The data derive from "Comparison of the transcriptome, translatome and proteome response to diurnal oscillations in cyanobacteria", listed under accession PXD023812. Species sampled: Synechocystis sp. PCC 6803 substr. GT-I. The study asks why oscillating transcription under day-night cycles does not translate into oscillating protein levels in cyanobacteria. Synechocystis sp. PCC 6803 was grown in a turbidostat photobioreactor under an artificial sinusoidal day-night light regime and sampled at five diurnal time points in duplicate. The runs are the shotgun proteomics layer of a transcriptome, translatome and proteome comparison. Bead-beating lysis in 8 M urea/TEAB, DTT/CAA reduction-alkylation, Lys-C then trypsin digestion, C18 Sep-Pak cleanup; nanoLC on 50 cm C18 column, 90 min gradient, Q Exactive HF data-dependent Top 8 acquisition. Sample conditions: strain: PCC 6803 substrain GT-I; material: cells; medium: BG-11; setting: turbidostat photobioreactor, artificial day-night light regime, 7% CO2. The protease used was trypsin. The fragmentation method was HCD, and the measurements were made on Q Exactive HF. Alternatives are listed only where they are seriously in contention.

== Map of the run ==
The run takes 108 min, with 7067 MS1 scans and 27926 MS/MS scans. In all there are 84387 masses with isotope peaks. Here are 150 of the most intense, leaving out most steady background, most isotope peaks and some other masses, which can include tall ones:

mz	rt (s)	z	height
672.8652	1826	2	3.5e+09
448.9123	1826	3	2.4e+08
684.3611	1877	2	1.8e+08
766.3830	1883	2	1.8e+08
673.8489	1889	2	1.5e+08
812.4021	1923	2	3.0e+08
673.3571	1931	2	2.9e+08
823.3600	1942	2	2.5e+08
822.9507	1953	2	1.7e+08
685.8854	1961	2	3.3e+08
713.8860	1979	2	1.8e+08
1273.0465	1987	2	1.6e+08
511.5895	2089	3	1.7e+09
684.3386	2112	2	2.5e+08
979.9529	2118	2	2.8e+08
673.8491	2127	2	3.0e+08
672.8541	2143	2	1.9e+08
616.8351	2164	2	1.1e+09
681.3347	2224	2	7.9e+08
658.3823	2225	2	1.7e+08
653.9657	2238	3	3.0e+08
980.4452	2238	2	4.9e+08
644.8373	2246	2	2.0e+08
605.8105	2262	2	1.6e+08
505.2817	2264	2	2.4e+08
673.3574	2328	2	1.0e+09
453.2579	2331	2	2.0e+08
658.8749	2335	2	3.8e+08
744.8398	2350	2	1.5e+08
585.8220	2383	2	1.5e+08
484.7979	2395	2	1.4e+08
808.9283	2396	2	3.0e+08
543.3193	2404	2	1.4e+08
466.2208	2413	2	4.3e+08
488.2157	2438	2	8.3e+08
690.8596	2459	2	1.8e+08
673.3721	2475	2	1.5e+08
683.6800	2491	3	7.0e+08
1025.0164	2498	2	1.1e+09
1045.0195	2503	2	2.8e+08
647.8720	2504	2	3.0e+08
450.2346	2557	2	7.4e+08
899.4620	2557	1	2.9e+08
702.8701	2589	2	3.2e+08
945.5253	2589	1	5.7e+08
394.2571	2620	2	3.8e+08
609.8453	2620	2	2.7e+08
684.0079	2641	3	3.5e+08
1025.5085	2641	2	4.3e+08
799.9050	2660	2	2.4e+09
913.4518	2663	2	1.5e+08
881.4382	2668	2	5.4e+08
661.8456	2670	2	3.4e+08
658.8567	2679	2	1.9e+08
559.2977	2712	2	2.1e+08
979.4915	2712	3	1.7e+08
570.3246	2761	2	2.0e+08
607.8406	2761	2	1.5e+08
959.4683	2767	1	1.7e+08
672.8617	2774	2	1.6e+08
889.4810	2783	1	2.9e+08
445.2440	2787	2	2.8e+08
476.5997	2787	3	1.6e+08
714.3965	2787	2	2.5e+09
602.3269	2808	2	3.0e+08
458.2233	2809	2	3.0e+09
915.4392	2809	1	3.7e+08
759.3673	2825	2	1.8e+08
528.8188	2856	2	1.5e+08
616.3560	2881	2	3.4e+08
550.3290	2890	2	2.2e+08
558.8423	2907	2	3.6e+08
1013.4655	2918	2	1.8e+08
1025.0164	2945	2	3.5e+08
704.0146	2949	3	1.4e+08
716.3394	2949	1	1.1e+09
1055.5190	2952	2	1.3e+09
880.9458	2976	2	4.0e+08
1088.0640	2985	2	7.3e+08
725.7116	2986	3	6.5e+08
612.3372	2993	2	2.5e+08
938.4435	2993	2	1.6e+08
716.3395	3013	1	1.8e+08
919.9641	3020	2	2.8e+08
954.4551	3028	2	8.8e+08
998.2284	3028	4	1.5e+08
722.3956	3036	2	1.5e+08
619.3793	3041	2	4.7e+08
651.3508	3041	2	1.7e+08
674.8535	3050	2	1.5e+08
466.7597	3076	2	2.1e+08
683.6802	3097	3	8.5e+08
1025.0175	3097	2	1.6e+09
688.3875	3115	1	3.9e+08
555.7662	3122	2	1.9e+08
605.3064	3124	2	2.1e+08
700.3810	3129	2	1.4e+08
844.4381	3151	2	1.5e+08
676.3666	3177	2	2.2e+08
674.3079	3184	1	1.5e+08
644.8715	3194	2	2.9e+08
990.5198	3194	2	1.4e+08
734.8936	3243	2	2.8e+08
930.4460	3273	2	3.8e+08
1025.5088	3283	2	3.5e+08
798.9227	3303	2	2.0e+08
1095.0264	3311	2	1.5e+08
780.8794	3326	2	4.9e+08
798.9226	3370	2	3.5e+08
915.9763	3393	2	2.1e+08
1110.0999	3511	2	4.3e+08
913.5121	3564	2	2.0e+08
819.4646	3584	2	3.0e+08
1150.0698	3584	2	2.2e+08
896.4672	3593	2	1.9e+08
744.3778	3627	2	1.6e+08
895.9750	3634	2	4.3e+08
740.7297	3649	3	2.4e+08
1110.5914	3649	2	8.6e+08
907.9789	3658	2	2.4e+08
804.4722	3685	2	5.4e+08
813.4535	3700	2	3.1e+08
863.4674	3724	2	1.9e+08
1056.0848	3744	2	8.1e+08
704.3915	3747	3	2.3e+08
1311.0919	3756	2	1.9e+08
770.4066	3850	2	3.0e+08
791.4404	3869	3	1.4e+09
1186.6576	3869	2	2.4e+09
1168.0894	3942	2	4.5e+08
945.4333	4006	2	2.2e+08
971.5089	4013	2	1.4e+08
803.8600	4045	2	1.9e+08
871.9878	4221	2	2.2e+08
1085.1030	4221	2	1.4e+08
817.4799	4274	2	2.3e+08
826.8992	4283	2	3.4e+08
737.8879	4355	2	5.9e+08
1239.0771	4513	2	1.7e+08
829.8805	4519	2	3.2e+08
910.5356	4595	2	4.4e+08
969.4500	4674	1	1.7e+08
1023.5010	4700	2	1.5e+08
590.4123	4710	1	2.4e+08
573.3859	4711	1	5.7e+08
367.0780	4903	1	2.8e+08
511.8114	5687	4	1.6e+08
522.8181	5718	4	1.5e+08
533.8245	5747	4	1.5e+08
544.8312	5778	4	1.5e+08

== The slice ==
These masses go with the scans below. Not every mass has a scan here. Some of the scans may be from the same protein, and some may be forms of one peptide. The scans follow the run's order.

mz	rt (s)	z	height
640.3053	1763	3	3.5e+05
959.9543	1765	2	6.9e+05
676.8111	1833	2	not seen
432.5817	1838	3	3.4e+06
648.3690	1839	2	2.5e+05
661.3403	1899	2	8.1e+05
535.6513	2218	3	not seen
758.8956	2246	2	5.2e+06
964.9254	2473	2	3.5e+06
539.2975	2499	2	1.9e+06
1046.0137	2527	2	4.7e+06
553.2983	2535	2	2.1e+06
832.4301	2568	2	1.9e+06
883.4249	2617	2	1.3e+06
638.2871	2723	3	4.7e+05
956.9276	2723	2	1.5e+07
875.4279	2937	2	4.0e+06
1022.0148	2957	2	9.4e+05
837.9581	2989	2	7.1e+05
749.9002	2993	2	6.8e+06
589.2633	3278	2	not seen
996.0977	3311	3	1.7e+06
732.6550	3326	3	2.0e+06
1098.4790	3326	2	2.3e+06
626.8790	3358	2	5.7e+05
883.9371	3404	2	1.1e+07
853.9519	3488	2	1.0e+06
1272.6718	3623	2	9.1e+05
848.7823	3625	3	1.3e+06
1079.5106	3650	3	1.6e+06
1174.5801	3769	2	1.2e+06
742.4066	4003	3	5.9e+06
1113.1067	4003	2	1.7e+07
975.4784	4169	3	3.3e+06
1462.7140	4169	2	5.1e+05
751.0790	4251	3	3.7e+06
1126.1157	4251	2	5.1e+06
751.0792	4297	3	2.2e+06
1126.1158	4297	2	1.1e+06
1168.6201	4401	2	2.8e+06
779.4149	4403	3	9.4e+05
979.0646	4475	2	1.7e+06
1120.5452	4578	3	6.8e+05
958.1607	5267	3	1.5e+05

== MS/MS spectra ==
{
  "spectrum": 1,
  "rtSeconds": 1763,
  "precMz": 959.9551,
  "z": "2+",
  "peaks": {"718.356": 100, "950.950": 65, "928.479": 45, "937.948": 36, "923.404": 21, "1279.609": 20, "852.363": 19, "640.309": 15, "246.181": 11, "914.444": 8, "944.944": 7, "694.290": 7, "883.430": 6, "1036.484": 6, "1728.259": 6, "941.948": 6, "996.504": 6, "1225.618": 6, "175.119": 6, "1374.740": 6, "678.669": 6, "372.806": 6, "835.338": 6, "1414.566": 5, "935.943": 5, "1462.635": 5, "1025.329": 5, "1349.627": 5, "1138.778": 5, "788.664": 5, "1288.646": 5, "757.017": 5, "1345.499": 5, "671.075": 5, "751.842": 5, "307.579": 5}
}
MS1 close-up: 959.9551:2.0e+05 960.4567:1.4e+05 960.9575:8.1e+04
Putative peptide: (-17.03)-QTVGDRGSVIAGTGSNC(+57.02)TR
Confidence in the match: 0.90
Source protein: 4-hydroxy-tetrahydrodipicolinate synthase (dapA, Q55513)
Marked peaks:
ion	m/z
y1	175.119
b6	640.309
y6	694.290
y14 2+	718.356
y8-NH3	835.338
y8	852.363
b9	883.430
y9	923.404
precursor-H2O 2+	950.950
b10	996.504
y10	1036.484
b13	1225.618
y13	1279.609

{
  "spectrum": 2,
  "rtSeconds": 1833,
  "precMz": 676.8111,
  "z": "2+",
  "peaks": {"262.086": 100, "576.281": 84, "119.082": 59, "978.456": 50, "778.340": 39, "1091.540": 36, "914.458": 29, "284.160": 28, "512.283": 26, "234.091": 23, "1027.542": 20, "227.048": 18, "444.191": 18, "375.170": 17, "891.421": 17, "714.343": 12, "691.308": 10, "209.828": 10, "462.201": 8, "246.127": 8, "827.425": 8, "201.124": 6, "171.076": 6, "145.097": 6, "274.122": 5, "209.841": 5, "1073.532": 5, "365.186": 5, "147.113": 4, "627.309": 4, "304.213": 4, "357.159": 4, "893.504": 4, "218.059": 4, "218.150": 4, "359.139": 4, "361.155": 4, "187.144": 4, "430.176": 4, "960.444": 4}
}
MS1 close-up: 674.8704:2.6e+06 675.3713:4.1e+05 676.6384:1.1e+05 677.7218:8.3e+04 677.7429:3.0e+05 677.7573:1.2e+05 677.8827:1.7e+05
Putative peptide: TC(+57.02)LSLSDPNM(+15.99)AK
Confidence in the match: 0.99
Source protein: Uncharacterized sugar kinase slr0537 (slr0537, Q55480)
Marked peaks:
ion	m/z
y1	147.113
y2-NH3	201.124
y2	218.150
a2	234.091
int C(+57.02)L-CO	246.127
b2	262.086
int C(+57.02)L	274.122
b3-H2O	357.159
int PNM(+15.99)	359.139
int C(+57.02)LS	361.155
y3	365.186
b3	375.170
int PNM(+15.99)A	430.176
b4-H2O	444.191
b4	462.201
y5-CH4SO	512.283
y5	576.281
y6-CH4SO	627.309
y6	691.308
y7-CH4SO	714.343
y7	778.340
y8-CH4SO	827.425
y8	891.421
y9-CH4SO	914.458
y9-H2O	960.444
y9	978.456
y10-CH4SO	1027.542
y10-H2O	1073.532
y10	1091.540

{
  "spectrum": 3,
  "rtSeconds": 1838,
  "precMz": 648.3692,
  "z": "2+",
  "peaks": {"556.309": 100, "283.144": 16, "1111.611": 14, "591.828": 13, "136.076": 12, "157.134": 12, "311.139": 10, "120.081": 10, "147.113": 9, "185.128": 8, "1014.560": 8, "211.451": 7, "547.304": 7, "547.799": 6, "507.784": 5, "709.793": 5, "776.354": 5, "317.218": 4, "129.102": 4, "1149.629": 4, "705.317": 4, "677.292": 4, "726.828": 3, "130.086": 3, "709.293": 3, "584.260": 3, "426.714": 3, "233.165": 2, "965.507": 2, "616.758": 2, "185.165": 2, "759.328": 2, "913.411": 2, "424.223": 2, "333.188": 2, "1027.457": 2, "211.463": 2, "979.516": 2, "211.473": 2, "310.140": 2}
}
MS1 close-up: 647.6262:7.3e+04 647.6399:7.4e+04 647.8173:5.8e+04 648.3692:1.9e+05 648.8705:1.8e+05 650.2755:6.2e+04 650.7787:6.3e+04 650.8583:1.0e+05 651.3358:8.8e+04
Putative peptide: IAPPDRLSEGLK
Confidence in the match: 0.90
Source protein: Cytochrome f (petA, P26287)
Marked peaks:
ion	m/z
y1-H2O	129.102
y1-NH3	130.086
y1	147.113
a2	157.134
b2	185.128
int PPD	310.140
y3	317.218
y9 2+	507.784
y10-H2O 2+	547.304
y10-NH3 2+	547.799
y10 2+	556.309
y11 2+	591.828
b9	979.516
y9	1014.560
y10	1111.611
b11	1149.629

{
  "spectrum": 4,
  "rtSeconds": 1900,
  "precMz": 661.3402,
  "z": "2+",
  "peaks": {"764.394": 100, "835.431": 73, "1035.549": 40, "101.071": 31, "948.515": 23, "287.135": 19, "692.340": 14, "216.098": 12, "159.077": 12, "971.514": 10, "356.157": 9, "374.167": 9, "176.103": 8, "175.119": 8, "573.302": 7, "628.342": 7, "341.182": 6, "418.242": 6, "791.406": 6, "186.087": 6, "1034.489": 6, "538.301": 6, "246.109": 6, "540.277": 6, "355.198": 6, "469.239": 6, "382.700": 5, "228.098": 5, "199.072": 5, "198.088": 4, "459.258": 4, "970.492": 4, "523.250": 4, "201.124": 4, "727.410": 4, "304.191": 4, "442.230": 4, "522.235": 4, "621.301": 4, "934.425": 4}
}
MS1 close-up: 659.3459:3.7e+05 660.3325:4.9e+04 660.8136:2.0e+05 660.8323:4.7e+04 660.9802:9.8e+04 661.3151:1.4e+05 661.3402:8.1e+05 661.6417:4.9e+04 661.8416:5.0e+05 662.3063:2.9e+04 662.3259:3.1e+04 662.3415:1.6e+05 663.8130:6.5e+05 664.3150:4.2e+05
Putative peptide: TGQSLAPETVYR
Confidence in the match: 0.99
Source protein: 4-hydroxy-tetrahydrodipicolinate synthase (dapA, Q55513)
Marked peaks:
ion	m/z
Q immonium	101.071
b2	159.077
y1	175.119
int GQ	186.087
int QS-H2O	198.088
int SL	201.124
int QS	216.098
b3	287.135
b4-H2O	356.157
b4	374.167
y6 2+	382.700
b5-H2O	469.239
y4	538.301
b6-H2O	540.277
y10-H2O 2+	573.302
y6	764.394
y7	835.431
y8	948.515
y9	1035.549

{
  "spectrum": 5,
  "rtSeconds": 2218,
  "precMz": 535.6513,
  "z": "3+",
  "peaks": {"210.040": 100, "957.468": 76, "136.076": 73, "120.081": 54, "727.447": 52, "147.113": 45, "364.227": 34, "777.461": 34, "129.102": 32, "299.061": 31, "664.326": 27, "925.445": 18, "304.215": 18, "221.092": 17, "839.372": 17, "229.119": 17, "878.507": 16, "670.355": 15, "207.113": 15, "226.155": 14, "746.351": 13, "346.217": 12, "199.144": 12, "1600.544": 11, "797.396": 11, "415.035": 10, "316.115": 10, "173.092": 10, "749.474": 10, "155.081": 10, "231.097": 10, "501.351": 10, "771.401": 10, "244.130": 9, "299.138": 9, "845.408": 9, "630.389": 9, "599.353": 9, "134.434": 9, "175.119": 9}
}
Putative peptide: (-17.03)-QIVRPSITPEVVRK
Confidence in the match: 0.90
Source protein: Acetolactate synthase (ilvB, P73918)
Marked peaks:
ion	m/z
y1-H2O	129.102
y1	147.113
b2-H2O	207.113
y6 2+	364.227
y4	501.351
y5	630.389
y6	727.447
b7	777.461
b8	878.507

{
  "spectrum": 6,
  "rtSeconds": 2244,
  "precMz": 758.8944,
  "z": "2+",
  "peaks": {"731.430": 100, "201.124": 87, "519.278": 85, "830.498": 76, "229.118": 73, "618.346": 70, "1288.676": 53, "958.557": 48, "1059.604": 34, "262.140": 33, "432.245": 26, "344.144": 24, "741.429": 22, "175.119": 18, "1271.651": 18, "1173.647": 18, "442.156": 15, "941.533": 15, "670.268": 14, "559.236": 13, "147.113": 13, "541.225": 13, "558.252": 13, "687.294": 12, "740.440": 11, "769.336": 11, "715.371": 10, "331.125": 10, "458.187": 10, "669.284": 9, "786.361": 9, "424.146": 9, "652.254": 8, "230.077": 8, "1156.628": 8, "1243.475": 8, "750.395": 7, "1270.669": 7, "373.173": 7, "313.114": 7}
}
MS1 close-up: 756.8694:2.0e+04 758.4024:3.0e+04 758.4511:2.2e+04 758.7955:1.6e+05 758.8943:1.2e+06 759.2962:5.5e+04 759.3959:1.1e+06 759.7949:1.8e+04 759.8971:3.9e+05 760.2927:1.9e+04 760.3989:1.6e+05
Putative peptide: no peptide assigned

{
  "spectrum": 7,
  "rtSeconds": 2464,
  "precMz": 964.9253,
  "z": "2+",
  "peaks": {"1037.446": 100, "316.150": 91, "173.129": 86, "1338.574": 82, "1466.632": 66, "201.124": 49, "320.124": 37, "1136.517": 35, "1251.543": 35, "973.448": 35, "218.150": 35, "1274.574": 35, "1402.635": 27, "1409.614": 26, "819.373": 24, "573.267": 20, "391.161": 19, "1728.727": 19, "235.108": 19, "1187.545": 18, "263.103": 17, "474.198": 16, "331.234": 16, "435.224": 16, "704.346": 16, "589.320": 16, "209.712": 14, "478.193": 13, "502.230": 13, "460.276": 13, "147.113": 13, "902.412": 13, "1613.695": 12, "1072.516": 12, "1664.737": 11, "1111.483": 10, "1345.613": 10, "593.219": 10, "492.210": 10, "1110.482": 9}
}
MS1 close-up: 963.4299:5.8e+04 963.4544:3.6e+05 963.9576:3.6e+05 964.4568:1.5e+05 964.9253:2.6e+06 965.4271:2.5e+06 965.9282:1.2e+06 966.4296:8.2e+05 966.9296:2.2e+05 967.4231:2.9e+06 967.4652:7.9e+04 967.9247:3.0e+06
Putative peptide: TVDFGASDVAM(+15.99)DDEEIAK
Confidence in the match: 0.99
Source protein: Phosphate-binding protein (pstS, Q55199)
Marked peaks:
ion	m/z
y1	147.113
a2	173.129
b2	201.124
y2	218.150
int DF-CO	235.108
int DF	263.103
b3	316.150
int DFG	320.124
y3	331.234
int DFGA	391.161
y4	460.276
b5-H2O	502.230
b6-H2O	573.267
y5	589.320
y6	704.346
y7	819.373
y8-CH4SO	902.412
y9-CH4SO	973.448
y9	1037.446
y10-CH4SO	1072.516
b11	1110.482
b11 13C	1111.483
y10	1136.517
y11-CH4SO	1187.545
y11	1251.543
y12-CH4SO	1274.574
y12	1338.574
y13-CH4SO	1345.613
y14-CH4SO	1402.635
y13	1409.614
y14	1466.632
y15	1613.695
y16-CH4SO	1664.737
y16	1728.727

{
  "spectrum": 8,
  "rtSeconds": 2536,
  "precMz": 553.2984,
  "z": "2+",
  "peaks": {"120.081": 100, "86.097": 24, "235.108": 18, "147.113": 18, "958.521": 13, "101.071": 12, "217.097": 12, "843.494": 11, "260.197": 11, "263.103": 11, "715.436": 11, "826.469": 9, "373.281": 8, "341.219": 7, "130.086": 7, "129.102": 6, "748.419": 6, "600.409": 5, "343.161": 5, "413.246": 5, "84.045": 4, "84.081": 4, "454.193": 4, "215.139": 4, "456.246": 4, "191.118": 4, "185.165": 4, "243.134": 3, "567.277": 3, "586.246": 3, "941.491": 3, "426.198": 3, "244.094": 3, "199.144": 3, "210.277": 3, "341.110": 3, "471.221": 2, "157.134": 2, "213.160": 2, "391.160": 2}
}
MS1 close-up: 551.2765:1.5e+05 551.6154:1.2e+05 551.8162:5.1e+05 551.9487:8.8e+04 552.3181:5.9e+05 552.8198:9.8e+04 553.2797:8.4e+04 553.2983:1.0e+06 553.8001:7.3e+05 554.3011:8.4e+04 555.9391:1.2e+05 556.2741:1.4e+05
Putative peptide: DNVFQEIIK
Confidence in the match: 0.35
Other contenders: something else (confidence 0.65)
Source protein: Sll0178 protein (sll0178, Q55359), if the peptide is right
Marked peaks:
ion	m/z
E-H2O immonium	84.045
K-NH3 immonium	84.081
L/I immonium	86.097
Q immonium	101.071
F immonium	120.081
y1-H2O	129.102
y1-NH3	130.086
y1	147.113
int EI-CO	215.139
int EI	243.134
y2	260.197
y3	373.281
b8-H2O	941.491

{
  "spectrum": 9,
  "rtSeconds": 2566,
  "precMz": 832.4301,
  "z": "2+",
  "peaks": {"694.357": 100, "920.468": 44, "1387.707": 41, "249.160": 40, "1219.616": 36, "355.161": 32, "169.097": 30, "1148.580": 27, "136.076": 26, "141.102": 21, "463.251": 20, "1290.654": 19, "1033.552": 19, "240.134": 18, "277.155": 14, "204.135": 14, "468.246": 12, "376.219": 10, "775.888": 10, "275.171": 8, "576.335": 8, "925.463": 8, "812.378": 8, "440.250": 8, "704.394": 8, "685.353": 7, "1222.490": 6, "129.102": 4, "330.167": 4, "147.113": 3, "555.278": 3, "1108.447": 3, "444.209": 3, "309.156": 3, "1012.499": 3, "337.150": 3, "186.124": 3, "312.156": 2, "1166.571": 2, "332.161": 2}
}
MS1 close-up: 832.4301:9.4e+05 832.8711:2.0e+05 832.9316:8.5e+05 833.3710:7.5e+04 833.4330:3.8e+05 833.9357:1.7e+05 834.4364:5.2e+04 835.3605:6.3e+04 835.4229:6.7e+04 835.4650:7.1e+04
Putative peptide: IYPAADLSEQISTAGK
Confidence in the match: 0.99
Source protein: Alpha-1,4 glucan phosphorylase (glgP, P73546)
Marked peaks:
ion	m/z
y1-H2O	129.102
Y immonium	136.076
int PA-CO	141.102
y1	147.113
int PA	169.097
y2-H2O	186.124
y2	204.135
int PAA	240.134
a2	249.160
y3	275.171
b2	277.155
int LSE-H2O	312.156
int LSE	330.167
int YPA	332.161
int PAAD	355.161
y4	376.219
y5	463.251
int PAADL	468.246
int PAADLS	555.278
y6	576.335
y14-H2O 2+	685.353
y14 2+	694.357
y7	704.394
y15 2+	775.888
y9	920.468
y10	1033.552
y11	1148.580
y12	1219.616
y13	1290.654
y14	1387.707

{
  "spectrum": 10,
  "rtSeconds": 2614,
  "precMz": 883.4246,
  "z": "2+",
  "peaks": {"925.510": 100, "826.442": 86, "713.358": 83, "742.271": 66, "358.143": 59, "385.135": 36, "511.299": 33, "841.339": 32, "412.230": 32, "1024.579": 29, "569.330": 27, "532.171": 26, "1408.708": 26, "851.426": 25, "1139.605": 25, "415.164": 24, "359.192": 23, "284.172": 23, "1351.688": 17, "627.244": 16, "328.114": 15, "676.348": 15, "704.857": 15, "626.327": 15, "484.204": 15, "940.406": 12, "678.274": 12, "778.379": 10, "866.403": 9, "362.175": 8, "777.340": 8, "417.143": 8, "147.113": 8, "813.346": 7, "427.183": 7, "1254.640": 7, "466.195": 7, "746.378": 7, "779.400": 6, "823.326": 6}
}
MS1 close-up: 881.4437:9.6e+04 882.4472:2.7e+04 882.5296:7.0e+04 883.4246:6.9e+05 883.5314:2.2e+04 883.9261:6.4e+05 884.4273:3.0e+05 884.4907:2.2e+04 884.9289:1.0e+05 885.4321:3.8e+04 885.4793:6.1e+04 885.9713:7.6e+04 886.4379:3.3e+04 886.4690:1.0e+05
Putative peptide: (-17.03)-QVM(+15.99)GPDDVVISDVGAHK
Confidence in the match: 0.99
Source protein: Acetolactate synthase (ilvB, P73918)
Marked peaks:
ion	m/z
y1	147.113
y2	284.172
int PDD	328.114
b3	358.143
int GPDD	385.135
y4	412.230
b4	415.164
int M(+15.99)GPD	417.143
int PDDV	427.183
y5	511.299
y6	626.327
b6	627.244
y13 2+	676.348
b7-CH4SO	678.274
y14 2+	704.857
y7	713.358
b7	742.271
y15-CH4SO 2+	746.378
b8-CH4SO	777.340
y15 2+	778.379
a8	813.346
b8-H2O	823.326
y8	826.442
b8	841.339
precursor-CH4SO 2+	851.426
y9	925.510
b9	940.406
y10	1024.579
y11	1139.605
y12	1254.640
y13	1351.688
y14	1408.708

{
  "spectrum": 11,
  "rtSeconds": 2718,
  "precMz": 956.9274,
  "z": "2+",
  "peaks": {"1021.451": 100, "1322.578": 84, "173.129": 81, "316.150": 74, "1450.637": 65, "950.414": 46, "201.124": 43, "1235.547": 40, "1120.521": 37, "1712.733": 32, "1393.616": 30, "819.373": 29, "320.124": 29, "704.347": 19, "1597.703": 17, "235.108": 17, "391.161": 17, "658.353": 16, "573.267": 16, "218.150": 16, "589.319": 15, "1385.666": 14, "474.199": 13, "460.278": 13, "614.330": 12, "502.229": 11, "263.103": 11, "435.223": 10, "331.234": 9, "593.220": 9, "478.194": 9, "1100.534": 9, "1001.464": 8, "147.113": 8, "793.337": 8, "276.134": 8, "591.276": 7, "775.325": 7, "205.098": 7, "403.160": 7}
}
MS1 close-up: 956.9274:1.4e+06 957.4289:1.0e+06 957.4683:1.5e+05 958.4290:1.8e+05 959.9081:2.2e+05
Relative to scan 7, this peptide measures about 16.00 Da lighter. Recurring here: that scan's b3, y1, y2, y3, y4, y5, y6 and y7. Moved by the same mass: that scan's y9 to 1021.451, y10 to 1120.521, y11 to 1235.547, y12 to 1322.578, y13 to 1393.616.
Putative peptide: TVDFGASDVAMDDEEIAK
Confidence in the match: 0.99
Source protein: Phosphate-binding protein (pstS, Q55199)
Marked peaks:
ion	m/z
y1	147.113
a2	173.129
b2	201.124
int FG	205.098
y2	218.150
int DF-CO	235.108
int DF	263.103
int FGA	276.134
b3	316.150
int DFG	320.124
y3	331.234
int DFGA	391.161
y4	460.278
b5-H2O	502.229
b6-H2O	573.267
y5	589.319
b6	591.276
y6	704.347
b8-H2O	775.325
b8	793.337
y7	819.373
y8	950.414
y9	1021.451
y10	1120.521
y11	1235.547
y12	1322.578
y13	1393.616
y14	1450.637
y15	1597.703
y16	1712.733

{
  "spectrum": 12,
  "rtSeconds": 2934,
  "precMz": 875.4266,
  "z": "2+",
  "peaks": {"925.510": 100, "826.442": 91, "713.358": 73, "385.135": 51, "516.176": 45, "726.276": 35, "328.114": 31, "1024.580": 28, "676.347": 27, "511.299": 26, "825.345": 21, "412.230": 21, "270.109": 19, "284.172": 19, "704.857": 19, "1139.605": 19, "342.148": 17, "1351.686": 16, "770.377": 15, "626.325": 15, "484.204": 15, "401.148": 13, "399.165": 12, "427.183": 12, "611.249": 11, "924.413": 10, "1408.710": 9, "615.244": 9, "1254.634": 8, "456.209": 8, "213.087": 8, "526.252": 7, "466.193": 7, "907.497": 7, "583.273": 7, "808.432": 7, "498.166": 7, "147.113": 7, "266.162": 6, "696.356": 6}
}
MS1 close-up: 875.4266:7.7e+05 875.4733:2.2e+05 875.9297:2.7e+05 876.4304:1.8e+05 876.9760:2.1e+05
Compared with scan 10, the neutral mass is about 16.00 Da lighter. Shared peaks include scan 10's y9, y10, y11, y12, y13, y13 2+, y14 and y14 2+. Shifted by that mass: scan 10's b3 to 342.148, b4 to 399.165, b6 to 611.249, b7 to 726.276, b8 to 825.345.
Putative peptide: (-17.03)-QVMGPDDVVISDVGAHK
Confidence in the match: 0.99
Source protein: Acetolactate synthase (ilvB, P73918)
Marked peaks:
ion	m/z
y1	147.113
int PD	213.087
y2-H2O	266.162
int GPD	270.109
y2	284.172
int PDD	328.114
b3	342.148
int GPDD	385.135
b4	399.165
int MGPD	401.148
y4	412.230
int PDDV	427.183
y5	511.299
int PDDVV	526.252
b6	611.249
y6	626.325
y13 2+	676.347
y14 2+	704.857
y7	713.358
b7	726.276
y15 2+	770.377
y8-H2O	808.432
b8	825.345
y8	826.442
y9-H2O	907.497
b9	924.413
y9	925.510
y10	1024.580
y11	1139.605
y12	1254.634
y13	1351.686
y14	1408.710

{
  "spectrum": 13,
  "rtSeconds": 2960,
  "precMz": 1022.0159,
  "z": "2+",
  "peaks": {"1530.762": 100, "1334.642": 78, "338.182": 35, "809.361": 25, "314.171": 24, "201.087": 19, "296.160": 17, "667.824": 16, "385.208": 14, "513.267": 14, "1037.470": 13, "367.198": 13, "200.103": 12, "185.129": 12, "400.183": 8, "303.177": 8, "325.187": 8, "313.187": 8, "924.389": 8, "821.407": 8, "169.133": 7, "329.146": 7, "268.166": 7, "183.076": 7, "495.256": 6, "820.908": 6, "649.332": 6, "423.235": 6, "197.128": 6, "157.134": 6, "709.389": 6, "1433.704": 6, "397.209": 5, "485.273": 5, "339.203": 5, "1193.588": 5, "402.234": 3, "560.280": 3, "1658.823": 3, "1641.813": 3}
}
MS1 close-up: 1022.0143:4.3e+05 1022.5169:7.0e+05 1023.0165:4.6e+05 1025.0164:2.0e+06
Putative peptide: EALAQPVPTVIDC(+57.02)PVDYR
Confidence in the match: 0.99
Source protein: Acetolactate synthase (ilvB, P73918)
Marked peaks:
ion	m/z
int AL-CO	157.134
int PV-CO	169.133
b2-H2O	183.076
int AL	185.129
int PV	197.128
int AQ	200.103
b2	201.087
b3-H2O	296.160
int LAQ	313.187
b3	314.171
int QPV	325.187
y2	338.182
b4-H2O	367.198
b4	385.208
a5	485.273
b5-H2O	495.256
b5	513.267
y5	649.332
y11 2+	667.824
b7	709.389
y6	809.361
y14-H2O 2+	820.908
y14-NH3 2+	821.407
y7	924.389
y8	1037.470
y11	1334.642
y12	1433.704
y13	1530.762
y14	1658.823

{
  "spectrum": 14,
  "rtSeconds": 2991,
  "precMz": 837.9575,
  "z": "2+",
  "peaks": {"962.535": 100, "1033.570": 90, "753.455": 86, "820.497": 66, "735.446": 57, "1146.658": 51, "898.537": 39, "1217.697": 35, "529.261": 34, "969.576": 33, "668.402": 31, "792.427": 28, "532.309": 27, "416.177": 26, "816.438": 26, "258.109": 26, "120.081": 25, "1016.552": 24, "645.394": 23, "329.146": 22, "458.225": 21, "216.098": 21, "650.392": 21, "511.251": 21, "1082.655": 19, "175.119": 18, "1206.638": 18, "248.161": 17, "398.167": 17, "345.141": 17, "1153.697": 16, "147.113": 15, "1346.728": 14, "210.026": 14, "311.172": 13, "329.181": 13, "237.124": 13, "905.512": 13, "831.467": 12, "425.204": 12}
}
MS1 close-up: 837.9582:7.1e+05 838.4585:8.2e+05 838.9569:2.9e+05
Putative peptide: LSQEALAGIM(+15.99)LGNITK
Confidence in the match: 0.99
Source protein: Phosphate-binding protein (pstS, Q55199)
Marked peaks:
ion	m/z
y1	147.113
int SQ	216.098
y2	248.161
int QE	258.109
b3-H2O	311.172
int QEA	329.146
b3	329.181
int SQE	345.141
int SQEA	416.177
b4	458.225
b5-H2O	511.251
b5	529.261
y5	532.309
y6	645.394
y7	792.427
y9-CH4SO	898.537
y8	905.512
y9	962.535
y10-CH4SO	969.576
y10-NH3	1016.552
y10	1033.570
y11-CH4SO	1082.655
y11	1146.658
y12-CH4SO	1153.697
y12	1217.697
y13	1346.728

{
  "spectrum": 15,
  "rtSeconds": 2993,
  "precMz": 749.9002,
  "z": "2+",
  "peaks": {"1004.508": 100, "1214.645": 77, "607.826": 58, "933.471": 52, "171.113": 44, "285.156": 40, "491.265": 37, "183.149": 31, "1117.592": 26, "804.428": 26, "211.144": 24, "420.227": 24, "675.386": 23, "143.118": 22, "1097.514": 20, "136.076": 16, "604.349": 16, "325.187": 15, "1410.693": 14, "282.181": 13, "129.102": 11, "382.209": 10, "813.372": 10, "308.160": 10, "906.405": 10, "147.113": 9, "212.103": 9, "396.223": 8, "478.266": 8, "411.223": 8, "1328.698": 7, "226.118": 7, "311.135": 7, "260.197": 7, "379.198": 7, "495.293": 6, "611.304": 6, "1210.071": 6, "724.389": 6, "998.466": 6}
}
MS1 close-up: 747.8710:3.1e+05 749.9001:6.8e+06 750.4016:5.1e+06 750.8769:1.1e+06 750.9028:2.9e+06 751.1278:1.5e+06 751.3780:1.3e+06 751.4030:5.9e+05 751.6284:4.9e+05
Putative peptide: VANPLAEEAIAC(+57.02)LK
Confidence in the match: 0.99
Source protein: Sll1308 protein (sll1308, P73591)
Marked peaks:
ion	m/z
y1-H2O	129.102
a2	143.118
y1	147.113
b2	171.113
int PL-CO	183.149
int PL	211.144
int NP	212.103
y2	260.197
int PLA	282.181
b3	285.156
int NPL	325.187
b4	382.209
int ANPL	396.223
int PLAE	411.223
y3	420.227
b5-NH3	478.266
y4	491.265
b5	495.293
y5	604.349
y11 2+	607.826
int PLAEEA	611.304
y6	675.386
y7	804.428
y8	933.471
y9	1004.508
y10	1117.592
y11	1214.645
y12	1328.698

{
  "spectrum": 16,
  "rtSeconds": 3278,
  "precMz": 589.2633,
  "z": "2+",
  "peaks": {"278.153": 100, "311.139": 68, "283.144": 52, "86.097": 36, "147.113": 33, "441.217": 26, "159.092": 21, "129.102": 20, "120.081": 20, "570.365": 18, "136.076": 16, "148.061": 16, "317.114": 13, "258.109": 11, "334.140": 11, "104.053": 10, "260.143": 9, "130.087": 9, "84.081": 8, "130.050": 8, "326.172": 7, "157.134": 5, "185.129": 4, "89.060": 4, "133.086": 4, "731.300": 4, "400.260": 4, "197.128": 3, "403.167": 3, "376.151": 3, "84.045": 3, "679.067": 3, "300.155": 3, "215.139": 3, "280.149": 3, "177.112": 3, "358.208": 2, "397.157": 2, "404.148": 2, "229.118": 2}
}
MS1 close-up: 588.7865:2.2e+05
Putative peptide: AGELAC(+57.02)EIWE
Confidence in the match: 0.90
Source protein: Acetolactate synthase (ilvB, P73918)
Marked peaks:
ion	m/z
E-H2O immonium	84.045
L/I immonium	86.097
y1-H2O	130.050
y1	148.061
W immonium	159.092
b3	258.109
y2	334.140
b7	731.300

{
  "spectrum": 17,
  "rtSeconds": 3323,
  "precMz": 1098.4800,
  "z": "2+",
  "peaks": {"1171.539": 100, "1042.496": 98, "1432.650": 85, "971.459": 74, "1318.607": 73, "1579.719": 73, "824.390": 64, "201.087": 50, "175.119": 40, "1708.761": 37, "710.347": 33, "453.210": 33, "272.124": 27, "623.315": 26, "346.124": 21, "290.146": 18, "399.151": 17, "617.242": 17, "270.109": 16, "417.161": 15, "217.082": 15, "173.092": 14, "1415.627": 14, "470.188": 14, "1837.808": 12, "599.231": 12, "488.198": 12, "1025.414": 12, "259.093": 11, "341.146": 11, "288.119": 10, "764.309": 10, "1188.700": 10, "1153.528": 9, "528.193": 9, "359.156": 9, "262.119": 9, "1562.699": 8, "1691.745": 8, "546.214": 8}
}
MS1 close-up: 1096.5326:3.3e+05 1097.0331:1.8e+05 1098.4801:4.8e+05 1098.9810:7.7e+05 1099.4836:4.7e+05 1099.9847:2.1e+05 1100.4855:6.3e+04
Putative peptide: AEASEEFNFEAFNSGLYDR
Confidence in the match: 0.99
Source protein: Alpha-1,4 glucan phosphorylase (glgP, P73546)
Marked peaks:
ion	m/z
a2	173.092
y1	175.119
b2	201.087
int SE	217.082
int EE	259.093
int FN	262.119
int EAS-H2O	270.109
b3	272.124
int EAS	288.119
y2	290.146
b4-H2O	341.146
int SEE	346.124
b4	359.156
int EASE	417.161
y3	453.210
b5-H2O	470.188
b5	488.198
b6-H2O	599.231
b6	617.242
y5	623.315
y6	710.347
b7	764.309
y7	824.390
y8	971.459
b9	1025.414
y9	1042.496
y10-H2O	1153.528
y10	1171.539
y11	1318.607
y12-NH3	1415.627
y12	1432.650
y13-NH3	1562.699
y13	1579.719
y14-NH3	1691.745
y14	1708.761
y15	1837.808

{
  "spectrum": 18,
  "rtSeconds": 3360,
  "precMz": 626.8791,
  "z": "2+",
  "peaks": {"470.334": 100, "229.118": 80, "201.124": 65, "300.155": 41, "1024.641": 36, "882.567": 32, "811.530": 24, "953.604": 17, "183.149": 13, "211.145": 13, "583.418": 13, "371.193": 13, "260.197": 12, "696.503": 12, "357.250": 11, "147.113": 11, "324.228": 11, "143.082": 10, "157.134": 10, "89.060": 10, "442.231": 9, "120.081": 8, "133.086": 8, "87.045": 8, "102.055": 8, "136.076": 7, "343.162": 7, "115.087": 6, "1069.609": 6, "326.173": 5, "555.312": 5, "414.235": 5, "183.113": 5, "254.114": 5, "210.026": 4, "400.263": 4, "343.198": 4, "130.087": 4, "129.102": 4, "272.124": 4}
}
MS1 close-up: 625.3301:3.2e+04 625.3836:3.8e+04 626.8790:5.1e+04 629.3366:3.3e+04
Putative peptide: VEAAADLIPILK
Confidence in the match: 0.99
Source protein: Acetolactate synthase (ilvB, P73918)
Marked peaks:
ion	m/z
E immonium	102.055
int AA-CO	115.087
y1-H2O	129.102
y1-NH3	130.087
int AA	143.082
y1	147.113
int IP-CO	183.149
a2	201.124
int IP	211.145
b2	229.118
int EAA-H2O	254.114
y2	260.197
int EAA	272.124
b3	300.155
int LIP	324.228
int EAAA	343.162
a4	343.198
b4	371.193
a5	414.235
b5	442.231
y4	470.334
y5	583.418
y6	696.503
y7	811.530
y8	882.567
y9	953.604
y10	1024.641

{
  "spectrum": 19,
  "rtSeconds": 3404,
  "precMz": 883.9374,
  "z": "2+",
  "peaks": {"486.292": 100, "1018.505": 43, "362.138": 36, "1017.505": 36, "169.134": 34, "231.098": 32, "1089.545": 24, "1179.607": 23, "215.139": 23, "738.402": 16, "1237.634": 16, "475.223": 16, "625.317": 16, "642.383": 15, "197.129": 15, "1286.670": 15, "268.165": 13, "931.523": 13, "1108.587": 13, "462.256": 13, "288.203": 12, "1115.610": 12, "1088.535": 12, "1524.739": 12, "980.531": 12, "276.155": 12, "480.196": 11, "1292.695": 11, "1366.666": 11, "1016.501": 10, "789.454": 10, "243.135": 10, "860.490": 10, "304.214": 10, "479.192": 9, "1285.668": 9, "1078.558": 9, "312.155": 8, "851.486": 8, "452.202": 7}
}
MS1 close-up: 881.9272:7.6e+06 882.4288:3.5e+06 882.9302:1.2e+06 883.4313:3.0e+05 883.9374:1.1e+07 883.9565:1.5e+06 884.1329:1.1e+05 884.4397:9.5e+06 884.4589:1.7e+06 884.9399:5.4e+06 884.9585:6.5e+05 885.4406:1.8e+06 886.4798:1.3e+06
Putative peptide: ELSAEEQEILYDLSK
Confidence in the match: 0.99
Source protein: Slr1143 protein (slr1143, P73272)
Marked peaks:
ion	m/z
a2	215.139
b2	243.135
b3-H2O	312.155
y4	462.256
y5	625.317
y6	738.402
y7	851.486
y8	980.531
y9	1108.587
y10	1237.634
y11	1366.666
y13	1524.739

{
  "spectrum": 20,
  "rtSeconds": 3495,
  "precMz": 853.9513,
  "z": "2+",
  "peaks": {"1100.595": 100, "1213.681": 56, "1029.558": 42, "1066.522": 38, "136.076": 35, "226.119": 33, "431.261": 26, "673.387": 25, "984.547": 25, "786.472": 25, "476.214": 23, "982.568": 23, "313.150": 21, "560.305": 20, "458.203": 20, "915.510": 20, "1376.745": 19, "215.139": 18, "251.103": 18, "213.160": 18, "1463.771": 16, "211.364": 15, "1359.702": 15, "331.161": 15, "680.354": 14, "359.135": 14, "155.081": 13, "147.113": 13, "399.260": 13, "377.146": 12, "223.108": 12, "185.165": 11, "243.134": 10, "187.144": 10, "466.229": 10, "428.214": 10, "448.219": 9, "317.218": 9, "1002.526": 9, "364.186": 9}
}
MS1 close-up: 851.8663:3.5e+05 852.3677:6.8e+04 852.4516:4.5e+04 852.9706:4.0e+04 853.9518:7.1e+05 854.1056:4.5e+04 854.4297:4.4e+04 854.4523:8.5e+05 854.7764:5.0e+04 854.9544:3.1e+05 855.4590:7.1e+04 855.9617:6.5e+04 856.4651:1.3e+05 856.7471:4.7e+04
Putative peptide: GSVSYIANELLENAVK
Confidence in the match: 0.99
Source protein: Slr1658 protein (slr1658, P74659)
Marked peaks:
ion	m/z
Y immonium	136.076
y1	147.113
int EL-CO	215.139
int SY-CO	223.108
b3-H2O	226.119
int EL	243.134
int SY	251.103
b4-H2O	313.150
y3	317.218
b4	331.161
int SYI	364.186
int IANE	428.214
y4	431.261
b5-H2O	476.214
y5	560.305
y6	673.387
y7	786.472
y8	915.510
y9	1029.558
y10	1100.595
y11	1213.681
y12	1376.745
y13	1463.771

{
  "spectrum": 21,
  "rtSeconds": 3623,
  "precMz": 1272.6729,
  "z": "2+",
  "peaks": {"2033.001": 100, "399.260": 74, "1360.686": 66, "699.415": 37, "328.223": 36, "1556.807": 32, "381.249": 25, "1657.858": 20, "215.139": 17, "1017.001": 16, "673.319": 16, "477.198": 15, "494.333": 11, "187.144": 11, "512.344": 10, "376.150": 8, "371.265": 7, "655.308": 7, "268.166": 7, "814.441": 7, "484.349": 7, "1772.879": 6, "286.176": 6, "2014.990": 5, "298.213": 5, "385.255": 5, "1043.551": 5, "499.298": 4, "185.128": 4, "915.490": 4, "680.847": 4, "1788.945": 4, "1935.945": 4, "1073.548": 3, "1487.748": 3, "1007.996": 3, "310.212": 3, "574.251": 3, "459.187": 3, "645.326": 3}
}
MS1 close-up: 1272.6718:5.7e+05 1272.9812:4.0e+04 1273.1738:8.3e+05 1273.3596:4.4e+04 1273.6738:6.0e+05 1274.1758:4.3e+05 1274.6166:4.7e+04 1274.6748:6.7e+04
Putative peptide: TILAIPYDTPVPGYQTN(+0.98)TVNPLR
Confidence in the match: 0.99
Source protein: Alpha-1,4 glucan phosphorylase (glgP, P73546)
Marked peaks:
ion	m/z
int LA	185.128
a2	187.144
b2	215.139
int ILA	298.213
b3-H2O	310.212
b3	328.223
a4	371.265
int PYD	376.150
b4-H2O	381.249
y3	385.255
b4	399.260
int PYDT	477.198
a5	484.349
b5-H2O	494.333
y4	499.298
b5	512.344
int PYDTP	574.251
int PYDTPV	673.319
y12 2+	680.847
y6	699.415
y7	814.441
y8	915.490
y18-H2O 2+	1007.996
y18 2+	1017.001
y9	1043.551
y19 2+	1073.548
y12	1360.686
y14	1556.807
y15	1657.858
y16	1772.879
y17	1935.945
y18-H2O	2014.990
y18	2033.001

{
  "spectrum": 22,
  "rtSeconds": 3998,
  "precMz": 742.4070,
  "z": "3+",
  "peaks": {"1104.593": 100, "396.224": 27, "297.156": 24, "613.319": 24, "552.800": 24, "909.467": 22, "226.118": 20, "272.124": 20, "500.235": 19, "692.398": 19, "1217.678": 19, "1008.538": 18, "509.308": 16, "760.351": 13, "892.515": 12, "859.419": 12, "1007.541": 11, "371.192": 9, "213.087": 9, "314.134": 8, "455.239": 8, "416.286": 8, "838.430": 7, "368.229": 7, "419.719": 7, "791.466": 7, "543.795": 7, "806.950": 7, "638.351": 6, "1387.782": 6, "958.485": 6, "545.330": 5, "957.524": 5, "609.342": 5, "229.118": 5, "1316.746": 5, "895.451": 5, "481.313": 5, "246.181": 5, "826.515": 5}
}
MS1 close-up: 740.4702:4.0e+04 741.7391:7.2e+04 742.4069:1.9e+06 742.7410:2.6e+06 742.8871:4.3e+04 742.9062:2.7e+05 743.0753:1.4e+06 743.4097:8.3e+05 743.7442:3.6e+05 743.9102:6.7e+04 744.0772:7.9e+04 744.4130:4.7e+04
Putative peptide: AAEVEIPQAVLPDTVFEAVVK
Confidence in the match: 0.99
Source protein: Cytochrome f (petA, P26287)
Marked peaks:
ion	m/z
int PD	213.087
int PQ	226.118
int EV	229.118
y2	246.181
b3	272.124
int PQA	297.156
int PDT	314.134
b4	371.192
int PQAV	396.224
y4	416.286
b5	500.235
int PQAVL	509.308
y10-H2O 2+	543.795
y5	545.330
y10 2+	552.800
y11 2+	609.342
b6	613.319
y6	692.398
y7	791.466
y15 2+	806.950
b8	838.430
y8	892.515
b9	909.467
y9	1007.541
b10	1008.538
y10	1104.593
y11	1217.678
y12	1316.746
y13	1387.782

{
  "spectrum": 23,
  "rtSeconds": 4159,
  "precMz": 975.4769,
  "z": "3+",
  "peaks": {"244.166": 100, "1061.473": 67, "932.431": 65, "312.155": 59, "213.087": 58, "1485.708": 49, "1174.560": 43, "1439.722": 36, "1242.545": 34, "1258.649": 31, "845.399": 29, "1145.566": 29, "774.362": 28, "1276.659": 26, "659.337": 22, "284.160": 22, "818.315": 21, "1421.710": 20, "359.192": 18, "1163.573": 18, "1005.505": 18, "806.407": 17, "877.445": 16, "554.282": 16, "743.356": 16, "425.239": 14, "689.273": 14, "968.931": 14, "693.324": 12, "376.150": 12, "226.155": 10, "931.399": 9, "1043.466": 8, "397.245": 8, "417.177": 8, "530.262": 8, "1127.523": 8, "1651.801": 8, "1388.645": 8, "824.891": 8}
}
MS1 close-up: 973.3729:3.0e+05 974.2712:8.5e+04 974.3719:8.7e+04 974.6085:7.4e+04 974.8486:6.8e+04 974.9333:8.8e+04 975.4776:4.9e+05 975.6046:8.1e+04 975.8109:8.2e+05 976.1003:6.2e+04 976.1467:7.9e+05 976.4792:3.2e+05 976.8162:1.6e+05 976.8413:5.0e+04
Putative peptide: LGPFDYLAQGTLYPDVIESADSNVDPK
Confidence in the match: 0.99
Source protein: GMP synthase [glutamine-hydrolyzing] (guaA, P49057)
Marked peaks:
ion	m/z
int PD	213.087
y2-H2O	226.155
y2	244.166
int PDV	312.155
y3	359.192
int YPD	376.150
int GPFD	417.177
int PDVI	425.239
b5	530.262
int PDVIE	554.282
y6	659.337
b6	693.324
y14 2+	743.356
y7	774.362
b7	806.407
y15 2+	824.891
y8	845.399
b8	877.445
y9	932.431
b9	1005.505
y10-H2O	1043.466
y10	1061.473
b11-H2O	1145.566
b11	1163.573
y11	1174.560
b12-H2O	1258.649
b12	1276.659
y13	1388.645
b13-H2O	1421.710
b13	1439.722
y14	1485.708
b15	1651.801

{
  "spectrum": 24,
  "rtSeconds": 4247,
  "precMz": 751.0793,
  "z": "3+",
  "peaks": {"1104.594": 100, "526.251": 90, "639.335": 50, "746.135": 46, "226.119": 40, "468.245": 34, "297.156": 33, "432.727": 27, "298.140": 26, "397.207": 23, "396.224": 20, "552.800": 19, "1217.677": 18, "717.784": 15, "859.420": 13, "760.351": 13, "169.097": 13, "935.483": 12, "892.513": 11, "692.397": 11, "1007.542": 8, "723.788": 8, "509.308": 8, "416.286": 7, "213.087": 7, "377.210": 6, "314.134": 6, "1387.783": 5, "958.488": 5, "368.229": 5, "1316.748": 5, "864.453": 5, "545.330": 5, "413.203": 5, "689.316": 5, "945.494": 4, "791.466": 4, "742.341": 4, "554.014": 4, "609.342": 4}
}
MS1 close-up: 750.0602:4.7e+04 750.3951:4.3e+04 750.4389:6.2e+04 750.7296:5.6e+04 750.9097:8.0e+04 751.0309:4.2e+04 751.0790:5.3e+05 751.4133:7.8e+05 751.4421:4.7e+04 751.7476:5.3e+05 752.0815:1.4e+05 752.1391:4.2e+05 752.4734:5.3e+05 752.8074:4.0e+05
Against scan 22, the neutral mass is about 26.02 Da heavier. Recurring here: scan 22's y8, y9, y10, y10 2+, y11, y11 2+, y12 and y13. Shifted by that mass: scan 22's b3 to 298.140, b4 to 397.207, b5 to 526.251, b6 to 639.335, b8 to 864.453.
Putative peptide: (+26.02)-AAEVEIPQAVLPDTVFEAVVK
Confidence in the match: 0.90
Source protein: Cytochrome f (petA, P26287)
Marked peaks:
ion	m/z
b2	169.097
int PD	213.087
int PQ	226.119
int PQA	297.156
b3	298.140
int PDT	314.134
int PQAV	396.224
b4	397.207
int PDTV	413.203
y4	416.286
int EIPQ	468.245
int PQAVL	509.308
b5	526.251
y5	545.330
y10 2+	552.800
y11 2+	609.342
b6	639.335
int PDTVFE	689.316
y6	692.397
y7	791.466
b8	864.453
y8	892.513
b9	935.483
y9	1007.542
y10	1104.594
y11	1217.677
y12	1316.748
y13	1387.783

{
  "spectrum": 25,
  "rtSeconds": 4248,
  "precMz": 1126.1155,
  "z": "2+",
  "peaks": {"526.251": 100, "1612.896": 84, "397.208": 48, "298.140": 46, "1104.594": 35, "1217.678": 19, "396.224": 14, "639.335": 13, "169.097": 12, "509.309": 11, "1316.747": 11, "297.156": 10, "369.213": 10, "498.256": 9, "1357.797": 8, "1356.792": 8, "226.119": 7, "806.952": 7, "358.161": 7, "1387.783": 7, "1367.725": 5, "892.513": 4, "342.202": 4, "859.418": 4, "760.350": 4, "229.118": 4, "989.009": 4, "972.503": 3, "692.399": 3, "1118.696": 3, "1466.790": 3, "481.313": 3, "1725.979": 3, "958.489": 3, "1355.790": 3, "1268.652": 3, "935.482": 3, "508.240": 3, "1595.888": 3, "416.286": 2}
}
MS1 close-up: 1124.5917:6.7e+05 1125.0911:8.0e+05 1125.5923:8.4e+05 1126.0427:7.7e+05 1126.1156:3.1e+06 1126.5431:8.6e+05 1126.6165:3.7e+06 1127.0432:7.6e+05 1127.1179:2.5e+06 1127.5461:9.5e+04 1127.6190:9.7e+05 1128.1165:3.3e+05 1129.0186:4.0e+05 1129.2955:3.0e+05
The same neutral mass as scan 24, at another charge and at about the same time. Recurring here: that scan's b9, y4, y6, y8, y10, y11, y12 and y13.
Putative peptide: (+26.02)-AAEVEIPQAVLPDTVFEAVVK
Confidence in the match: 0.90
Source protein: Cytochrome f (petA, P26287)
Marked peaks:
ion	m/z
b2	169.097
int PQ	226.119
int EV	229.118
int PQA	297.156
b3	298.140
int VEI	342.202
int EVE	358.161
a4	369.213
int PQAV	396.224
b4	397.208
y4	416.286
a5	498.256
b5-H2O	508.240
int PQAVL	509.309
b5	526.251
b6	639.335
y6	692.399
y15 2+	806.952
y8	892.513
b9	935.482
y10	1104.594
y11	1217.678
y12	1316.747
y13	1387.783
y15	1612.896
y16	1725.979

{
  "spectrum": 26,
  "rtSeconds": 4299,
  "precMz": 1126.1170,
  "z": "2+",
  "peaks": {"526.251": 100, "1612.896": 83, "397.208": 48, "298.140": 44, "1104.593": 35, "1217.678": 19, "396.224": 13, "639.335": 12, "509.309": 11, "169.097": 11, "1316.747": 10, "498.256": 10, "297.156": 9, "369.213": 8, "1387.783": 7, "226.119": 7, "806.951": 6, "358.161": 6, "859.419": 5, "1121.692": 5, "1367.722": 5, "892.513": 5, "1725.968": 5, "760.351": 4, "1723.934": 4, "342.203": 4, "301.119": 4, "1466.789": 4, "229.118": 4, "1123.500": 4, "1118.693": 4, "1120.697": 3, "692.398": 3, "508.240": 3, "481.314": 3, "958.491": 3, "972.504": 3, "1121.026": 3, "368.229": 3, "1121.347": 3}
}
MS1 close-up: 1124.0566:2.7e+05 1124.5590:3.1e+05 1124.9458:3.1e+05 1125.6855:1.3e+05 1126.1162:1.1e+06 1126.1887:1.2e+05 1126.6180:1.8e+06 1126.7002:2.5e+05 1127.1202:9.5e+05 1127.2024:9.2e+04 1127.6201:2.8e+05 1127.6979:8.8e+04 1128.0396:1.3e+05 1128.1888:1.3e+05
Same precursor as scan 25. The peaks in common include that scan's y8, y10, y11, y12, y13, y15, y15 2+ and y16.
Putative peptide: (+26.02)-AAEVEIPQAVLPDTVFEAVVK
Confidence in the match: 0.90
Source protein: Cytochrome f (petA, P26287)
Marked peaks:
ion	m/z
b2	169.097
int PQ	226.119
int EV	229.118
int PQA	297.156
b3	298.140
int VEI	342.203
int EVE	358.161
a4	369.213
int PQAV	396.224
b4	397.208
a5	498.256
b5-H2O	508.240
int PQAVL	509.309
b5	526.251
b6	639.335
y6	692.398
y15 2+	806.951
y8	892.513
y10	1104.593
y11	1217.678
y12	1316.747
y13	1387.783
y15	1612.896
y16	1725.968

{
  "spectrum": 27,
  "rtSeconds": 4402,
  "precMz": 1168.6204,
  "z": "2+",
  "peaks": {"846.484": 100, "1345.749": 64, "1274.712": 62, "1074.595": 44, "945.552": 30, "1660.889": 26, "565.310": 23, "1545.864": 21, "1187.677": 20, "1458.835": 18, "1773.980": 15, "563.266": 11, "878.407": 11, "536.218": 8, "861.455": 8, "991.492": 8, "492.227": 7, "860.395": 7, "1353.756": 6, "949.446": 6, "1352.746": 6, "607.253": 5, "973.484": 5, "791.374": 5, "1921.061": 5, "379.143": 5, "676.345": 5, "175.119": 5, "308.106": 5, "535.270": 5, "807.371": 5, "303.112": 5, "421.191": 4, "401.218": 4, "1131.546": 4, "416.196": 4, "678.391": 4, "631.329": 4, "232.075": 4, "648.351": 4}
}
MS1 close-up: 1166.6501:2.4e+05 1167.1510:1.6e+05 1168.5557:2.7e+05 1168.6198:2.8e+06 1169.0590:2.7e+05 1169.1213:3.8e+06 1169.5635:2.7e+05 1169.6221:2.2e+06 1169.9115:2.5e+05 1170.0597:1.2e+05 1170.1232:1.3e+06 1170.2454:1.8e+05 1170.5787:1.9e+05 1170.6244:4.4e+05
Putative peptide: LAAC(+57.02)FLDSLASLEVPAIGYGIR
Confidence in the match: 0.99
Source protein: Alpha-1,4 glucan phosphorylase (glgP, P73546)
Marked peaks:
ion	m/z
y1	175.119
int AC(+57.02)	232.075
int AAC(+57.02)	303.112
int C(+57.02)F	308.106
int AC(+57.02)F	379.143
b4	416.196
int C(+57.02)FL	421.191
int AC(+57.02)FL	492.227
a5	535.270
int C(+57.02)FLD	536.218
b5	563.266
y5	565.310
a6	648.351
b6	676.345
y6	678.391
b7	791.374
y8	846.484
b8-H2O	860.395
b8	878.407
y9	945.552
b9-H2O	973.484
b9	991.492
y10	1074.595
b11-H2O	1131.546
y11	1187.677
y12	1274.712
y13	1345.749
y14	1458.835
y15	1545.864
y16	1660.889
y17	1773.980
y18	1921.061

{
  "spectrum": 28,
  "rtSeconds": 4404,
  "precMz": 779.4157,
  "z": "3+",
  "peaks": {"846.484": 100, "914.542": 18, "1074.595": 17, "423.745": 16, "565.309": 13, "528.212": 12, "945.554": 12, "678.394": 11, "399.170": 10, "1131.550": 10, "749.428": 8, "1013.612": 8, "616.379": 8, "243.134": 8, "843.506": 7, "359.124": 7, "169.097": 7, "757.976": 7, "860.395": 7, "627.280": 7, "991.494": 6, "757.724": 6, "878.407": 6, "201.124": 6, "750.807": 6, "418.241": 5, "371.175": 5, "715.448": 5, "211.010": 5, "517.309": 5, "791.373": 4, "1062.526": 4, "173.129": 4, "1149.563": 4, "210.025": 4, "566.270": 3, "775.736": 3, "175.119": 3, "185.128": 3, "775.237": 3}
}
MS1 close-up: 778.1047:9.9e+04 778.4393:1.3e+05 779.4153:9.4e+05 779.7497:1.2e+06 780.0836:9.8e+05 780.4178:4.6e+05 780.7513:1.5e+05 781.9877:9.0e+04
The same neutral mass as scan 27, in a different charge state and at about the same time. The peaks in common include that scan's b8, b9, y1, y5, y6, y8, y9 and y10.
Putative peptide: LAAC(+57.02)FLDSLASLEVPAIGYGIR
Confidence in the match: 0.99
Source protein: Alpha-1,4 glucan phosphorylase (glgP, P73546)
Marked peaks:
ion	m/z
int PA	169.097
int SL-CO	173.129
y1	175.119
b2	185.128
int SL	201.124
int LE	243.134
y8 2+	423.745
y5	565.309
y6	678.394
y7	749.428
b7	791.373
y8	846.484
b8-H2O	860.395
b8	878.407
y9	945.554
b9	991.494
b10	1062.526
y10	1074.595
b11-H2O	1131.550
b11	1149.563

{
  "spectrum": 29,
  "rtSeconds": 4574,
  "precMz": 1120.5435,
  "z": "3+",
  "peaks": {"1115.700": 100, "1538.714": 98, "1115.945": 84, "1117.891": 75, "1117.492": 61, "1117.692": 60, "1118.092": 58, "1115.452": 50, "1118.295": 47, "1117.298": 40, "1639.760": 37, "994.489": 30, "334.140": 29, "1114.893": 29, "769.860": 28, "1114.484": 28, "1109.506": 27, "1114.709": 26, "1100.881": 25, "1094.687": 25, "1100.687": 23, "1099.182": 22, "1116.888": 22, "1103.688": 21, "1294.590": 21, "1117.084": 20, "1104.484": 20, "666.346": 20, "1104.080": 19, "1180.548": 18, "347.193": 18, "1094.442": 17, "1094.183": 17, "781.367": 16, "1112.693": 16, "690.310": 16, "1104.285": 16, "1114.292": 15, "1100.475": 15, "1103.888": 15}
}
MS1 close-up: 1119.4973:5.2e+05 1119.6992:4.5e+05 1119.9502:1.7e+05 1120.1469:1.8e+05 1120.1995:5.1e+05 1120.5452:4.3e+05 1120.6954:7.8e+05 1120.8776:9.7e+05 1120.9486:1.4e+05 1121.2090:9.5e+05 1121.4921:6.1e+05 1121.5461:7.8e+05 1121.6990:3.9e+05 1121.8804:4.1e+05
Putative peptide: ADFVSTSPFGPVLTAMVTPFNADGGVDYGVAEK
Confidence in the match: 0.90
Source protein: 4-hydroxy-tetrahydrodipicolinate synthase (dapA, Q55513)
Marked peaks:
ion	m/z
b3	334.140
y3	347.193
y6	666.346
b7-H2O	690.310
y15 2+	769.860
y7	781.367
y10	994.489
y11	1109.506
y12	1180.548
y13	1294.590
y15	1538.714
y16	1639.760

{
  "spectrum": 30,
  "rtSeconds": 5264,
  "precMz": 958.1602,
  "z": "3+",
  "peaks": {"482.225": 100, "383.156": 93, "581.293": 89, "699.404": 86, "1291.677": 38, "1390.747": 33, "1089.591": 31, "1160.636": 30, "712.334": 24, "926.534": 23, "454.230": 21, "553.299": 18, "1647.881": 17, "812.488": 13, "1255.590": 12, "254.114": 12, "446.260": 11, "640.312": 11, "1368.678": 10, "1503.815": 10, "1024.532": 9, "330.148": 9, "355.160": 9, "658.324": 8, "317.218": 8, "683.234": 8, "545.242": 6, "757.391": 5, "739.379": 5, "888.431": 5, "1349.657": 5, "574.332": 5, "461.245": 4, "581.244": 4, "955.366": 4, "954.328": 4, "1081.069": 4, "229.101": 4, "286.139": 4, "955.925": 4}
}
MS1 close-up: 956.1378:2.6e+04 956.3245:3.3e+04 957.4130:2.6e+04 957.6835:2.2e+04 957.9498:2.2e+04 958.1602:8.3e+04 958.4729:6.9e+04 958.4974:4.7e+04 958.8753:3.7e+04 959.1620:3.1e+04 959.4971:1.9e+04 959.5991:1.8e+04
Putative peptide: VN(-17.03)GEVVMLPMTAGSIVMAYNLPGVEGLK
Confidence in the match: 0.70
Other contenders: something else (confidence 0.30)
Source protein: Phosphate-binding protein (pstS, Q55199), if the peptide is right
Marked peaks:
ion	m/z
int PM	229.101
b3	254.114
int GEV	286.139
y3	317.218
int PMT	330.148
a4	355.160
b4	383.156
y4	446.260
a5	454.230
b5	482.225
int PMTAGS	545.242
a6	553.299
b6	581.293
y7	699.404
b7	712.334
y8	812.488
y9	926.534
y20 2+	1024.532
y21 2+	1081.069
y10	1089.591
y11	1160.636
y12	1291.677
y13	1390.747
y14	1503.815
y16	1647.881

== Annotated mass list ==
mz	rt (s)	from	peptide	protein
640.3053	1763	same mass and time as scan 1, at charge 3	(-17.03)-QTVGDRGSVIAGTGSNC(+57.02)TR	dapA
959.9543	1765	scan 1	(-17.03)-QTVGDRGSVIAGTGSNC(+57.02)TR	dapA
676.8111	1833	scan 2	TC(+57.02)LSLSDPNM(+15.99)AK	slr0537
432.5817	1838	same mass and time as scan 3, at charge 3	IAPPDRLSEGLK	petA
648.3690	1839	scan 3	IAPPDRLSEGLK	petA
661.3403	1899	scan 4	TGQSLAPETVYR	dapA
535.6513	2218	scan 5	(-17.03)-QIVRPSITPEVVRK	ilvB
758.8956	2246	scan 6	unknown	-
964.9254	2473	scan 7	TVDFGASDVAM(+15.99)DDEEIAK	pstS
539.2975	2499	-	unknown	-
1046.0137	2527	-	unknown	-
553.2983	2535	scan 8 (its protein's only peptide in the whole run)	DNVFQEIIK (only a guess)	Sll0178 protein (Q55359), if the peptide is right (rests on one peptide)
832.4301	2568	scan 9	IYPAADLSEQISTAGK	glgP
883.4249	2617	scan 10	(-17.03)-QVM(+15.99)GPDDVVISDVGAHK	ilvB
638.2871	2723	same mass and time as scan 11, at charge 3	TVDFGASDVAMDDEEIAK	pstS
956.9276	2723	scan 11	TVDFGASDVAMDDEEIAK	pstS
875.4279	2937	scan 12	(-17.03)-QVMGPDDVVISDVGAHK	ilvB
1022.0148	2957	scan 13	EALAQPVPTVIDC(+57.02)PVDYR	ilvB
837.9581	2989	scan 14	LSQEALAGIM(+15.99)LGNITK	pstS
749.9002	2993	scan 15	VANPLAEEAIAC(+57.02)LK	Sll1308 protein (P73591)
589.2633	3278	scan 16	AGELAC(+57.02)EIWE	ilvB
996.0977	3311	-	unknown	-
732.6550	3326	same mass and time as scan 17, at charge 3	AEASEEFNFEAFNSGLYDR	glgP
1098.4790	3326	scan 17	AEASEEFNFEAFNSGLYDR	glgP
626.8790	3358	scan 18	VEAAADLIPILK	ilvB
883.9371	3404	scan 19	ELSAEEQEILYDLSK	Slr1143 protein (P73272)
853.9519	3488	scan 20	GSVSYIANELLENAVK	Slr1658 protein (P74659)
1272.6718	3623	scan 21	TILAIPYDTPVPGYQTN(+0.98)TVNPLR	glgP
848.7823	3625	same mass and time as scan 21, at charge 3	TILAIPYDTPVPGYQTN(+0.98)TVNPLR	glgP
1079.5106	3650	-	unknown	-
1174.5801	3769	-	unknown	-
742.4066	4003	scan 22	AAEVEIPQAVLPDTVFEAVVK	petA
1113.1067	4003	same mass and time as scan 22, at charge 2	AAEVEIPQAVLPDTVFEAVVK	petA
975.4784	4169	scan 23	LGPFDYLAQGTLYPDVIESADSNVDPK	guaA
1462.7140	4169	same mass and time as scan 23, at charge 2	LGPFDYLAQGTLYPDVIESADSNVDPK	guaA
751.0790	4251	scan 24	(+26.02)-AAEVEIPQAVLPDTVFEAVVK	petA
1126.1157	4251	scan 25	(+26.02)-AAEVEIPQAVLPDTVFEAVVK	petA
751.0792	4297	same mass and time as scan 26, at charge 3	(+26.02)-AAEVEIPQAVLPDTVFEAVVK	petA
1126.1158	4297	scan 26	(+26.02)-AAEVEIPQAVLPDTVFEAVVK	petA
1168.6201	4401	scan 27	LAAC(+57.02)FLDSLASLEVPAIGYGIR	glgP
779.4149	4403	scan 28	LAAC(+57.02)FLDSLASLEVPAIGYGIR	glgP
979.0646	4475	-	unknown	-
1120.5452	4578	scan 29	ADFVSTSPFGPVLTAMVTPFNADGGVDYGVAEK	dapA
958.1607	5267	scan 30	VN(-17.03)GEVVMLPMTAGSIVMAYNLPGVEGLK (uncertain)	pstS, if the peptide is right

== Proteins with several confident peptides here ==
- Scans 1, 4 and 29: 3 peptides of 4-hydroxy-tetrahydrodipicolinate synthase (dapA, Q55513). These scans cover residues 2-34, 73-91 and 148-159 of its 301 residues.
- Scans 3, 22, 24, 25 and 26: 2 peptides of Cytochrome f (petA, P26287). These scans cover residues 75-95 and 128-139 of its 328 residues.
- Scans 5, 10, 12, 13, 16 and 18: 5 peptides of Acetolactate synthase (ilvB, P73918). These scans cover residues 130-143, 370-386, 503-532 and 541-550 of its 550 residues.
- Scans 7, 11 and 14: 2 peptides of Phosphate-binding protein (pstS, Q55199). These scans cover residues 108-125 and 154-169 of its 383 residues. Scan 30 may belong here too.
- Scans 9, 17, 21, 27 and 28: 4 peptides of Alpha-1,4 glucan phosphorylase (glgP, P73546). These scans cover residues 153-174, 239-261, 265-283 and 667-682 of its 855 residues.